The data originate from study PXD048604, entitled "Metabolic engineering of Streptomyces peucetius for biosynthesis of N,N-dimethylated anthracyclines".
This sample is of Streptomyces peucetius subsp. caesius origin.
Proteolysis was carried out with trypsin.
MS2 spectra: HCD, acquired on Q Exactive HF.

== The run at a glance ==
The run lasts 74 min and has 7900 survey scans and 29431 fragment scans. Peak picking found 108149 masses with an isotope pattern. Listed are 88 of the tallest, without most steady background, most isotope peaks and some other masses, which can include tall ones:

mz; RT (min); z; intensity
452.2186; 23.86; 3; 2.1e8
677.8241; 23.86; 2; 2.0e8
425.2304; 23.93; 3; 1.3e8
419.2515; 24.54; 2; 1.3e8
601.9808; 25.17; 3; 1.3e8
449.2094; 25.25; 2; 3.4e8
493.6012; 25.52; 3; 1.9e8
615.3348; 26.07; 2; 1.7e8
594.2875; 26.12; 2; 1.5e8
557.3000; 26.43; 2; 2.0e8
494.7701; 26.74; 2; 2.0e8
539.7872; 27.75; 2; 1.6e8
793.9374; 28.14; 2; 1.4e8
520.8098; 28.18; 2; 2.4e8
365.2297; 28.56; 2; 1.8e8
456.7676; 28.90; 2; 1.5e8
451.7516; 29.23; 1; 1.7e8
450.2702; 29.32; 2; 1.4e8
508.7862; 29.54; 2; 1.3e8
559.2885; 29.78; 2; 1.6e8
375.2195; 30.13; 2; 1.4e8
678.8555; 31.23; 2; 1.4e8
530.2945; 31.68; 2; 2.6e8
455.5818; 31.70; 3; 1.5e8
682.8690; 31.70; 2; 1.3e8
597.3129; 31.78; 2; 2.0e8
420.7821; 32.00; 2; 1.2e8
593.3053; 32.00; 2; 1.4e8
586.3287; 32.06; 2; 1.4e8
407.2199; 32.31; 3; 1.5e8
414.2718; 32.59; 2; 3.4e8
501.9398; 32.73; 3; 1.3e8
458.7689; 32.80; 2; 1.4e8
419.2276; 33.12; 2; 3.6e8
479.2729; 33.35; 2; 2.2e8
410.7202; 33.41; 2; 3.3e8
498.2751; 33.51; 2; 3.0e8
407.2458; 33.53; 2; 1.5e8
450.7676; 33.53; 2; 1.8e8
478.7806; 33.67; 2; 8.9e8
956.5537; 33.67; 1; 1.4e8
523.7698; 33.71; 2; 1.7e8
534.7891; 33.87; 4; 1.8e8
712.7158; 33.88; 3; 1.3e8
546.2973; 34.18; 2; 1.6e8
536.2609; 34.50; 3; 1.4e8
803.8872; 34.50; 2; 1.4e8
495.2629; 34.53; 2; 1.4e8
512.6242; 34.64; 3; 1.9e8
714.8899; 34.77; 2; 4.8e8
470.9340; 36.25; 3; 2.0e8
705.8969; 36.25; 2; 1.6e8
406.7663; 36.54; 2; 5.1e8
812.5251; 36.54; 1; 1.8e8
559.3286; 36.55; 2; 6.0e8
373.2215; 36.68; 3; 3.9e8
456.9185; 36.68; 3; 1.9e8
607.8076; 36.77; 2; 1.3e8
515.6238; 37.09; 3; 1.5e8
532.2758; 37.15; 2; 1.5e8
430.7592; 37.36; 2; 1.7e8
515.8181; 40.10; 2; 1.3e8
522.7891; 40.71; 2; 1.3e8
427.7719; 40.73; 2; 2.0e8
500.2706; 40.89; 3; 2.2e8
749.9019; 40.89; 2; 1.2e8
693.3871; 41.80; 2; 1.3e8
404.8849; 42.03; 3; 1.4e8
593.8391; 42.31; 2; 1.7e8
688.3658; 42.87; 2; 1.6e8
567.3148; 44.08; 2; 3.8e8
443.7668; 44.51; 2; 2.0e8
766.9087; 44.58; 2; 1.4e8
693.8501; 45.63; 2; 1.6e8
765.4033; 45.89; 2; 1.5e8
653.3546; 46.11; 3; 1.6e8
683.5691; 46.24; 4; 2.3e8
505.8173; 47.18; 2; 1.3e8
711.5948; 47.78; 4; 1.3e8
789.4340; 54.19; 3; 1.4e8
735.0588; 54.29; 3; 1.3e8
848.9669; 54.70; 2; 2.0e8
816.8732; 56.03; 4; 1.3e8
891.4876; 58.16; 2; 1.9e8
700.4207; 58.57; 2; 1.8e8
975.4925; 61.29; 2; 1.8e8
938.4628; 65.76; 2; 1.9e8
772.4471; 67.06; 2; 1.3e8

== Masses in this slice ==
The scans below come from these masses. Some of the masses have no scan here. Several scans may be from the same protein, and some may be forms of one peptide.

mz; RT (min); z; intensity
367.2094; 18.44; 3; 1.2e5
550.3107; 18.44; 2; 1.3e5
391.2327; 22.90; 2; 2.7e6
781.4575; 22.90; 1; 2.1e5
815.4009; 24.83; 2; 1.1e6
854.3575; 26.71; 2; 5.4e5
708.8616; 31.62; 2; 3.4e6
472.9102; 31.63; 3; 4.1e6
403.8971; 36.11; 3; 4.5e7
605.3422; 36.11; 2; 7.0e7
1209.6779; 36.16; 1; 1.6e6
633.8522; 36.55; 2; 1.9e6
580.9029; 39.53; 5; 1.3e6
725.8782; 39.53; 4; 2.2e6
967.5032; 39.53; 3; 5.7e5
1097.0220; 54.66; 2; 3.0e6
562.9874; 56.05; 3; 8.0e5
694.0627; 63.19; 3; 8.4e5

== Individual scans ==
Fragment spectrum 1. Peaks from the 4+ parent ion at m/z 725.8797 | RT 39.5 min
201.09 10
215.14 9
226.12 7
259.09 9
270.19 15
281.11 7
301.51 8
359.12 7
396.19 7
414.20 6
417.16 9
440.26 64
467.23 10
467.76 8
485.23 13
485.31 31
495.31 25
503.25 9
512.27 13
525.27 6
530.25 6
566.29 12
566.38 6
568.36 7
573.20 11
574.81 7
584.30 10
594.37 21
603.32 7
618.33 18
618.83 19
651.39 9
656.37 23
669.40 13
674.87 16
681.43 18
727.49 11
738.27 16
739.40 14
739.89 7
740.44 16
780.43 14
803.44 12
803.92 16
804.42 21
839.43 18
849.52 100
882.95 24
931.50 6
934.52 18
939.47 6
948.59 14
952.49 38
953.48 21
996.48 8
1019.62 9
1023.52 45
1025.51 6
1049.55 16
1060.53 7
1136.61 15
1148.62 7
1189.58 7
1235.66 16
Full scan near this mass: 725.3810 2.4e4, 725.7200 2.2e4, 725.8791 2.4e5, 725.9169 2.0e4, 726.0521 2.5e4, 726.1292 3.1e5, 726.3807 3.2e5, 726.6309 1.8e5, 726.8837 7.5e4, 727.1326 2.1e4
Fragment ions:
| m/z | ion |
|---|---|
| 440.26 | y4 |
| 568.36 | y5 |
| 669.40 | y6 |
| 740.44 | y7 |
| 934.52 | y9 |
| 467.76 | y9++ |
| 1049.55 | y10 |
| 525.27 | y10++ |
| 1148.62 | y11 |
| 574.81 | y11++ |
| 1235.66 | y12 |
| 618.33 | y12++ |
| 674.87 | y13++ |
| 739.40 | y14++ |
| 803.92 | y15++ |
| 839.43 | y16++ |
| 882.95 | y17++ |
| 270.19 | b2 |
| 495.31 | b4 |
| 594.37 | b5 |
| 651.39 | b6 |
| 780.43 | b7 |
| 952.49 | b9 |
| 1023.52 | b10 |
| 512.27 | b10++ |
| 1136.61 | b11 |
| 566.29 | y11-NH3++ |
| 603.32 | b12-H2O++ |
| 566.38 | a5 |
| 201.09 | internal AE |
| 226.12 | internal PQ |
| 259.09 | internal EE |
| 359.12 | internal GEGD |
| 414.20 | internal QVGE |
| 417.16 | internal SAEE |
| 618.83 | y12++ isotope |
| 804.42 | y15++ isotope |
Peptide: RLPQVGEGDALSAEEISVDGHATKPPAR [very high, 99%]
Another precursor seems to contribute: C[Carbamidomethyl]TEEQFPAAELR (2+, m/z 725.84): y6 656.37, y7 803.44, y8 931.50, y10 1189.58

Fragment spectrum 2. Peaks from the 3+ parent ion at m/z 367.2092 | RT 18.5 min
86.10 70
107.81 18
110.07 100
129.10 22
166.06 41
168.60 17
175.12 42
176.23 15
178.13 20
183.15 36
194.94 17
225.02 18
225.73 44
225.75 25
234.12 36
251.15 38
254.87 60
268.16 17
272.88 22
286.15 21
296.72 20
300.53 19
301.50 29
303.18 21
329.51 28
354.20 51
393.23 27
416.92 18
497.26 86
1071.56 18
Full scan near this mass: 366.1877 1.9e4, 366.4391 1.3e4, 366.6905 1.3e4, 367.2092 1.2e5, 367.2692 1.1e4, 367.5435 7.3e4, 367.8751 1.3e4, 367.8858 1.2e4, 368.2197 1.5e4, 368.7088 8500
Fragment ions:
| m/z | ion |
|---|---|
| 175.12 | y1 |
| 303.18 | y2 |
| 497.26 | y4 |
| 354.20 | y6++ |
| 329.51 | y9+++ |
| 251.15 | b2 |
| 393.23 | b4 |
| 286.15 | y2-NH3 |
| 86.10 | L/I immonium |
| 110.07 | H immonium |
Peptide: LHAAPLGHQR [very high, 99%]

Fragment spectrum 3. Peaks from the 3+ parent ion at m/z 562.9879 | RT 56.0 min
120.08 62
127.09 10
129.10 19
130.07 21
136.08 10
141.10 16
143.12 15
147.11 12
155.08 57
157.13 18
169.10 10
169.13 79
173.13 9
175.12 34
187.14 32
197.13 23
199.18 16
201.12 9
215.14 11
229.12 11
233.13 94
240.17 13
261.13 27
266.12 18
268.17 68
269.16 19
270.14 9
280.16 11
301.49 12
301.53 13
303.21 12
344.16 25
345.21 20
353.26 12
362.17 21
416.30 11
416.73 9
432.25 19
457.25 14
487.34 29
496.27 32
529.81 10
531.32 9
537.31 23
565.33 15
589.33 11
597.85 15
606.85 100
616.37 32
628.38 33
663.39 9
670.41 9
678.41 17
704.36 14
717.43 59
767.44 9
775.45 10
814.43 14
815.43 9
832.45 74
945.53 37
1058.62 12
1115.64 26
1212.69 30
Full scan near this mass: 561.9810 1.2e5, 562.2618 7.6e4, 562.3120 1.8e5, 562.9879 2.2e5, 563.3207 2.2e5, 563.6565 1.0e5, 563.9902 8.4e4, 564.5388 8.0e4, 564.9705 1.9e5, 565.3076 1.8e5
Fragment ions:
| m/z | ion |
|---|---|
| 147.11 | y1 |
| 303.21 | y2 |
| 416.30 | y3 |
| 487.34 | y4 |
| 616.37 | y5 |
| 717.43 | y6 |
| 832.45 | y7 |
| 416.73 | y7++ |
| 945.53 | y8 |
| 1058.62 | y9 |
| 529.81 | y9++ |
| 1115.64 | y10 |
| 1212.69 | y11 |
| 606.85 | y11++ |
| 663.39 | y12++ |
| 261.13 | b2 |
| 362.17 | b3 |
| 129.10 | y1-H2O |
| 814.43 | y7-H2O |
| 815.43 | y7-NH3 |
| 597.85 | y11-H2O++ |
| 197.13 | b2-CH4SO |
| 344.16 | b3-H2O |
| 457.25 | b4-H2O |
| 565.33 | b6-CH4SO |
| 233.13 | a2 |
| 127.09 | internal PG-CO |
| 155.08 | internal PG |
| 187.14 | internal IT-CO |
| 201.12 | internal LD-CO |
| 215.14 | internal IT |
| 229.12 | internal LD |
| 268.17 | internal LPG |
| 496.27 | internal PGLLD |
Peptide: M[Oxidation]ITLPGLLDTEAIRK [very high, 99%]

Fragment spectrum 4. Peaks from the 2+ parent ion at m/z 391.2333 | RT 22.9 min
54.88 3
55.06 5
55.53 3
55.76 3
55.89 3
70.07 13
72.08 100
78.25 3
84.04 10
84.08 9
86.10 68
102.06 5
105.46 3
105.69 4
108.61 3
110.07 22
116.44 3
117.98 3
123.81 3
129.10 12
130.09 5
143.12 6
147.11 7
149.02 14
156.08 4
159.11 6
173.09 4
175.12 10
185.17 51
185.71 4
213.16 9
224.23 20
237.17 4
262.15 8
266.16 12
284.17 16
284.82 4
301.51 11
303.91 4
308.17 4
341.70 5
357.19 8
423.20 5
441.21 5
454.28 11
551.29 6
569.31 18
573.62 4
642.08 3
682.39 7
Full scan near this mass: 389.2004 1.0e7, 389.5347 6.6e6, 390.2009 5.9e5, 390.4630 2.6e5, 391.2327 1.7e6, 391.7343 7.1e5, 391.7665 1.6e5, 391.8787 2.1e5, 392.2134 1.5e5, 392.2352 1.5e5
Fragment ions:
| m/z | ion |
|---|---|
| 147.11 | y1 |
| 284.17 | y2 |
| 454.28 | y4 |
| 569.31 | y5 |
| 682.39 | y6 |
| 341.70 | y6++ |
| 213.16 | b2 |
| 129.10 | y1-H2O |
| 130.09 | y1-NH3 |
| 266.16 | y2-H2O |
| 551.29 | y5-H2O |
| 185.17 | a2 |
| 308.17 | internal GLH |
| 423.20 | internal DGLH |
| 72.08 | V immonium |
| 84.08 | K-NH3 immonium |
| 86.10 | L/I immonium |
| 110.07 | H immonium |
Peptide: VLDGLHK [very high, 99%]

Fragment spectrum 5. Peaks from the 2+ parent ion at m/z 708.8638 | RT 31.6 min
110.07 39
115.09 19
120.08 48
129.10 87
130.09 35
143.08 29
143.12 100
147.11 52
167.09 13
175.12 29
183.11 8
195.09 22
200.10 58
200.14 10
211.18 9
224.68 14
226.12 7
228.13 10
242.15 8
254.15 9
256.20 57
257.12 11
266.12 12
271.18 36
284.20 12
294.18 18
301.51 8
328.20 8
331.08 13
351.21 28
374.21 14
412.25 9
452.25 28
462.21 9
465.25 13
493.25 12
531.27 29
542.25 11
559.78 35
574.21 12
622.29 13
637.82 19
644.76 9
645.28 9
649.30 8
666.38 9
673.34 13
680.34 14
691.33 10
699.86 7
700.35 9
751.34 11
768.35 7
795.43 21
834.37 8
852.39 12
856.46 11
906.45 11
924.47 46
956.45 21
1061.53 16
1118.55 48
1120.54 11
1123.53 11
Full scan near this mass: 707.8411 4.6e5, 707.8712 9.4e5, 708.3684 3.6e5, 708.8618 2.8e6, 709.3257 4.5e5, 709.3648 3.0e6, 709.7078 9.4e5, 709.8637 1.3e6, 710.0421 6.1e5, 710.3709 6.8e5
Fragment ions:
| m/z | ion |
|---|---|
| 147.11 | y1 |
| 294.18 | y2 |
| 351.21 | y3 |
| 452.25 | y4 |
| 666.38 | y6 |
| 795.43 | y7 |
| 924.47 | y8 |
| 1061.53 | y9 |
| 531.27 | y9++ |
| 1118.55 | y10 |
| 559.78 | y10++ |
| 637.82 | y12++ |
| 673.34 | y13++ |
| 143.08 | b2 |
| 200.10 | b3 |
| 493.25 | b6 |
| 622.29 | b7 |
| 751.34 | b8 |
| 852.39 | b9 |
| 1123.53 | b12 |
| 129.10 | y1-H2O |
| 130.09 | y1-NH3 |
| 906.45 | y8-H2O |
| 834.37 | b9-H2O |
| 115.09 | a2 |
| 465.25 | a6 |
| 699.86 | p-H2O++ |
| 700.35 | p-NH3++ |
| 167.09 | internal GH-CO |
| 195.09 | internal GH |
| 228.13 | internal AGV |
| 110.07 | H immonium |
| 120.08 | F immonium |
Peptide: AAGVGHEETLTGFK [very high, 99%]

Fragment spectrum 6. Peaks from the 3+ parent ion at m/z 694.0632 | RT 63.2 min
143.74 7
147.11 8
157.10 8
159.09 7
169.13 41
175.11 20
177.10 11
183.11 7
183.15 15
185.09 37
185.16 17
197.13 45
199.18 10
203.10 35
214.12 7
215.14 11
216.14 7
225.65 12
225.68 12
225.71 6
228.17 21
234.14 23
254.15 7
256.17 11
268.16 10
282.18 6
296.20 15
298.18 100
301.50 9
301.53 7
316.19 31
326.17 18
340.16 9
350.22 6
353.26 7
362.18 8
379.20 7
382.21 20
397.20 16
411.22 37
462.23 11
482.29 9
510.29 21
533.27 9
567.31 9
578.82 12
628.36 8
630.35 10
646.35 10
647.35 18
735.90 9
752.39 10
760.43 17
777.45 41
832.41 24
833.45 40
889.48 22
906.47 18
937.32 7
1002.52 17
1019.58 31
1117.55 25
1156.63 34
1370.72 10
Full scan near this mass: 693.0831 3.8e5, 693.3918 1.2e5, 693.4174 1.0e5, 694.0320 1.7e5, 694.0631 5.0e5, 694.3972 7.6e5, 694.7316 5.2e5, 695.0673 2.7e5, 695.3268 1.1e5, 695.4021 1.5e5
Fragment ions:
| m/z | ion |
|---|---|
| 147.11 | y1 |
| 234.14 | y2 |
| 397.20 | y3 |
| 510.29 | y4 |
| 567.31 | y5 |
| 777.45 | y7 |
| 1019.58 | y9 |
| 1156.63 | y10 |
| 578.82 | y10++ |
| 628.36 | y11++ |
| 1370.72 | y12 |
| 833.45 | y15++ |
| 203.10 | b2 |
| 316.19 | b3 |
| 216.14 | y2-H2O |
| 379.20 | y3-H2O |
| 760.43 | y7-NH3 |
| 889.48 | y8-NH3 |
| 185.09 | b2-H2O |
| 298.18 | b3-H2O |
| 175.11 | a2 |
| 169.13 | internal VP-CO |
| 197.13 | internal VP |
| 215.14 | internal TI |
| 268.16 | internal PLG |
| 296.20 | internal VPV |
| 350.22 | internal VHL |
| 411.22 | internal PVVD |
| 647.35 | internal PVVDVH |
Peptide: TTIVPVVDVHLEPLGLYSK [very high, 99%]
Protein: Lipoprotein (OGH68_06460, A0ABY6I2D1)

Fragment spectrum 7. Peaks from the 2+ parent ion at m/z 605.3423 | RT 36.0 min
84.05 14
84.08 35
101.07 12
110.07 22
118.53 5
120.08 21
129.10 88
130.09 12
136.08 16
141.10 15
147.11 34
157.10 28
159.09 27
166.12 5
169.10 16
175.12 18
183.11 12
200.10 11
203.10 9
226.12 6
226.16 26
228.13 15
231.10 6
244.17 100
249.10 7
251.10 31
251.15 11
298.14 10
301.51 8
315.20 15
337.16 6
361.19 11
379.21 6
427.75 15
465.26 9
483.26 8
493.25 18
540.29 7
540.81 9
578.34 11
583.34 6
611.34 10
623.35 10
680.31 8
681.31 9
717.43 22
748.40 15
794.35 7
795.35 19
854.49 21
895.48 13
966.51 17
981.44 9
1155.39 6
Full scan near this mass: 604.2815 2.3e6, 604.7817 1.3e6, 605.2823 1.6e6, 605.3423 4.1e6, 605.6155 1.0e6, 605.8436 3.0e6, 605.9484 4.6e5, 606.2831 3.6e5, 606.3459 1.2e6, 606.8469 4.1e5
Fragment ions:
| m/z | ion |
|---|---|
| 147.11 | y1 |
| 244.17 | y2 |
| 315.20 | y3 |
| 717.43 | y7 |
| 854.49 | y8 |
| 427.75 | y8++ |
| 157.10 | b2 |
| 228.13 | b3 |
| 493.25 | b5 |
| 748.40 | b8 |
| 895.48 | b9 |
| 966.51 | b10 |
| 130.09 | y1-NH3 |
| 483.26 | y9-NH3++ |
| 129.10 | a2 |
| 465.26 | a5 |
| 141.10 | internal AP-CO |
| 169.10 | internal AP |
| 200.10 | internal AQ |
| 251.15 | internal HI |
| 337.16 | internal AQH |
| 361.19 | internal AAFA |
| 379.21 | internal QHI |
| 84.05 | Q-NH3 immonium |
| 84.08 | K-NH3 immonium |
| 101.07 | Q immonium |
| 110.07 | H immonium |
| 120.08 | F immonium |
Peptide: GVAQHIAAFAPK [very high, 99%]

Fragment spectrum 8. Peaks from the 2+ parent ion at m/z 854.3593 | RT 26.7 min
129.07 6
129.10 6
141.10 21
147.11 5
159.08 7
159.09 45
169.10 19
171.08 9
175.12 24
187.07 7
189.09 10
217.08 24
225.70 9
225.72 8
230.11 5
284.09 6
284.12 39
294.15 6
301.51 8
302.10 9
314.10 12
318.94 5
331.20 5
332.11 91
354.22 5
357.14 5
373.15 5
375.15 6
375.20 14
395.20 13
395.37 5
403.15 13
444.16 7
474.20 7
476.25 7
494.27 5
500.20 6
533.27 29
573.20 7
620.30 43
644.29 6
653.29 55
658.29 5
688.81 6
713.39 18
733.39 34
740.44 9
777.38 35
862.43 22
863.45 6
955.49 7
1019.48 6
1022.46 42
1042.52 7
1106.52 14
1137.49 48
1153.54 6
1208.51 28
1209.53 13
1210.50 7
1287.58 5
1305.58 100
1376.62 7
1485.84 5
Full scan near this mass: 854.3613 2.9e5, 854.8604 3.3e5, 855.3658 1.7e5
Fragment ions:
| m/z | ion |
|---|---|
| 175.12 | y1 |
| 375.20 | y3 |
| 476.25 | y4 |
| 533.27 | y5 |
| 620.30 | y6 |
| 733.39 | y7 |
| 862.43 | y8 |
| 1022.46 | y9 |
| 1137.49 | y10 |
| 1208.51 | y11 |
| 1305.58 | y12 |
| 653.29 | y12++ |
| 217.08 | b2 |
| 403.15 | b4 |
| 500.20 | b5 |
| 1287.58 | y12-H2O |
| 644.29 | y12-H2O++ |
| 189.09 | a2 |
| 375.15 | a4 |
| 141.10 | internal PA-CO |
| 159.08 | internal GT |
| 169.10 | internal PA |
| 187.07 | internal EG |
| 230.11 | internal GTA |
| 284.09 | internal DEG-H2O |
| 284.12 | internal EGP |
| 302.10 | internal DEG |
| 444.16 | internal PADC[Carbamidomethyl] |
| 573.20 | internal PADC[Carbamidomethyl]E |
Peptide: TDEGPADC[Carbamidomethyl]ELSGTAER [very high, 99%]
Protein: Maleylpyruvate isomerase family mycothiol-dependent enzyme (OGH68_04155, A0ABY6I374)

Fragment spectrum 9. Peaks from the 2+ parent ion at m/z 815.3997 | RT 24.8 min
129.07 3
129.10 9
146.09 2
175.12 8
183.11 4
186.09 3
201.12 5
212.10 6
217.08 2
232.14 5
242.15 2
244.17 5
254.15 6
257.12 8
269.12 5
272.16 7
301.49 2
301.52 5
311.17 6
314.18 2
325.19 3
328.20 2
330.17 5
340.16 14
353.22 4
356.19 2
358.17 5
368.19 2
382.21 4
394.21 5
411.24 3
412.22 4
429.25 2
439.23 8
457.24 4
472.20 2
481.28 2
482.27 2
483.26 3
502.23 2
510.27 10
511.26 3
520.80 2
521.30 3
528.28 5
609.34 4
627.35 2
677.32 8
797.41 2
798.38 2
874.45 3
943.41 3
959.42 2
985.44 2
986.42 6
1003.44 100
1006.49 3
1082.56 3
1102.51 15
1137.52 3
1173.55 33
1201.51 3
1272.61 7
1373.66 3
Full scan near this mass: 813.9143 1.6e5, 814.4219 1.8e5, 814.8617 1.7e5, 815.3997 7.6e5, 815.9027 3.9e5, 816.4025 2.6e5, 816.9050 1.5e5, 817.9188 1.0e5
Fragment ions:
| m/z | ion |
|---|---|
| 175.12 | y1 |
| 232.14 | y2 |
| 677.32 | y6 |
| 1003.44 | y9 |
| 502.23 | y9++ |
| 1102.51 | y10 |
| 1173.55 | y11 |
| 1272.61 | y12 |
| 1373.66 | y13 |
| 129.07 | b2 |
| 257.12 | b3 |
| 358.17 | b4 |
| 457.24 | b5 |
| 528.28 | b6 |
| 627.35 | b7 |
| 985.44 | y9-H2O |
| 986.42 | y9-NH3 |
| 340.16 | b4-H2O |
| 439.23 | b5-H2O |
| 510.27 | b6-H2O |
| 609.34 | b7-H2O |
| 429.25 | a5 |
| 183.11 | internal TV-H2O |
| 186.09 | internal GQ |
| 201.12 | internal TV |
| 212.10 | internal PN |
| 217.08 | internal DT |
| 254.15 | internal TVA-H2O |
| 272.16 | internal TVA |
| 311.17 | internal VPN |
| 382.21 | internal AVPN |
Peptide: AGQTVAVPNDTTNEGR [very high, 99%]
Protein: Lipoprotein (OGH68_06460, A0ABY6I2D1)

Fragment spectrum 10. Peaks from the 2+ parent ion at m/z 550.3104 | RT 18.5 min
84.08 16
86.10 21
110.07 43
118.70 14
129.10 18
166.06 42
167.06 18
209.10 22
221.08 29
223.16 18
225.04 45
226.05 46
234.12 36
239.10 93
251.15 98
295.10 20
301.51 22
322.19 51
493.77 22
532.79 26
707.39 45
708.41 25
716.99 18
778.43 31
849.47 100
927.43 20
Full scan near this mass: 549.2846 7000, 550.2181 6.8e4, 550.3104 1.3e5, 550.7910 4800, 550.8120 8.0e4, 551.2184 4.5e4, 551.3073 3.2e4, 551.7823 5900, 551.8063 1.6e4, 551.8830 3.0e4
Fragment ions:
| m/z | ion |
|---|---|
| 707.39 | y6 |
| 778.43 | y7 |
| 849.47 | y8 |
| 493.77 | y9++ |
| 251.15 | b2 |
| 322.19 | b3 |
| 223.16 | a2 |
| 209.10 | internal HA |
| 86.10 | L/I immonium |
| 110.07 | H immonium |
Peptide: LHAAPLGHQR [high, 90%]

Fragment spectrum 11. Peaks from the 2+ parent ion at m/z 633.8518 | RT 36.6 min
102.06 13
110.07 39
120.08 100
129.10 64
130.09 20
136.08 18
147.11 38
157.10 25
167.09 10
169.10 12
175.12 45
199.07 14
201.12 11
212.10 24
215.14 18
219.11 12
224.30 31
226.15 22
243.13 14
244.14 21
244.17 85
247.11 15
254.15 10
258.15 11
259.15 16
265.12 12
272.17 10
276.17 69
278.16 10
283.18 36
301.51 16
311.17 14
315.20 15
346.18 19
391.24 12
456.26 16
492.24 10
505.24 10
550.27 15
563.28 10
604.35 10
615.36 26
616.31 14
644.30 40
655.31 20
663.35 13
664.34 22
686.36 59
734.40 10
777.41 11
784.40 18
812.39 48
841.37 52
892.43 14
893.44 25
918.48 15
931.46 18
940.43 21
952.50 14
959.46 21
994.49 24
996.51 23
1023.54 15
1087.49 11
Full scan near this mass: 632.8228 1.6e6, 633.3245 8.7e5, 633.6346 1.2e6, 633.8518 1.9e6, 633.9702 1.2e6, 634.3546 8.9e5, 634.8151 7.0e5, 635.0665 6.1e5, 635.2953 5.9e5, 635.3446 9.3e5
Compared with scan 7, this peptide measures about 57.02 Da heavier. Recurring here: scan 7's b2, y1, y2 and y3. Moved by the same mass, divided by the ion's charge: that scan's b5 to 550.27, b9 to 952.50, b10 to 1023.54, y8++ to 456.26.
Fragment ions:
| m/z | ion |
|---|---|
| 147.11 | y1 |
| 244.17 | y2 |
| 315.20 | y3 |
| 604.35 | y6 |
| 456.26 | y8++ |
| 157.10 | b2 |
| 550.27 | b5 |
| 663.35 | b6 |
| 734.40 | b7 |
| 952.50 | b9 |
| 1023.54 | b10 |
| 130.09 | y1-NH3 |
| 226.15 | y2-H2O |
| 129.10 | a2 |
| 110.07 | H immonium |
| 120.08 | F immonium |
Peptide: GVAQH[Carbamidomethyl]IAAFAPK [high, 90%]

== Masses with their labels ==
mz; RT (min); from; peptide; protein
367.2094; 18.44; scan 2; LHAAPLGHQR; -
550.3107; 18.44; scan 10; LHAAPLGHQR; -
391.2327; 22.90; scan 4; VLDGLHK; -
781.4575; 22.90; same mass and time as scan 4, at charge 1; VLDGLHK; -
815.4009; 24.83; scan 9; AGQTVAVPNDTTNEGR; Lipoprotein (A0ABY6I2D1)
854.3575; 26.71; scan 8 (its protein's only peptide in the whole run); TDEGPADC[Carbamidomethyl]ELSGTAER; Maleylpyruvate isomerase family mycothiol-dependent enzyme (A0ABY6I374) (rests on one peptide)
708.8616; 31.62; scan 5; AAGVGHEETLTGFK; -
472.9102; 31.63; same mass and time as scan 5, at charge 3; AAGVGHEETLTGFK; -
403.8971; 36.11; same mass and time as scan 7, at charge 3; GVAQHIAAFAPK; -
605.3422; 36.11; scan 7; GVAQHIAAFAPK; -
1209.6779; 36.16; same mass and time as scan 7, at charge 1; GVAQHIAAFAPK; -
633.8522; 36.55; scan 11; GVAQH[Carbamidomethyl]IAAFAPK; -
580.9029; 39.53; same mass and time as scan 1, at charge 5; RLPQVGEGDALSAEEISVDGHATKPPAR; -
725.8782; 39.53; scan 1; RLPQVGEGDALSAEEISVDGHATKPPAR; -
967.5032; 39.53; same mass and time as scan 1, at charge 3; RLPQVGEGDALSAEEISVDGHATKPPAR; -
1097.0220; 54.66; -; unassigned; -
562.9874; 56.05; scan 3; M[Oxidation]ITLPGLLDTEAIRK; -
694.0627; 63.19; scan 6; TTIVPVVDVHLEPLGLYSK; Lipoprotein (A0ABY6I2D1)

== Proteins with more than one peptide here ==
- Scans 6 and 9: 2 peptides of Lipoprotein (OGH68_06460, A0ABY6I2D1). These scans cover residues 114-132 and 142-157 of its 286 residues.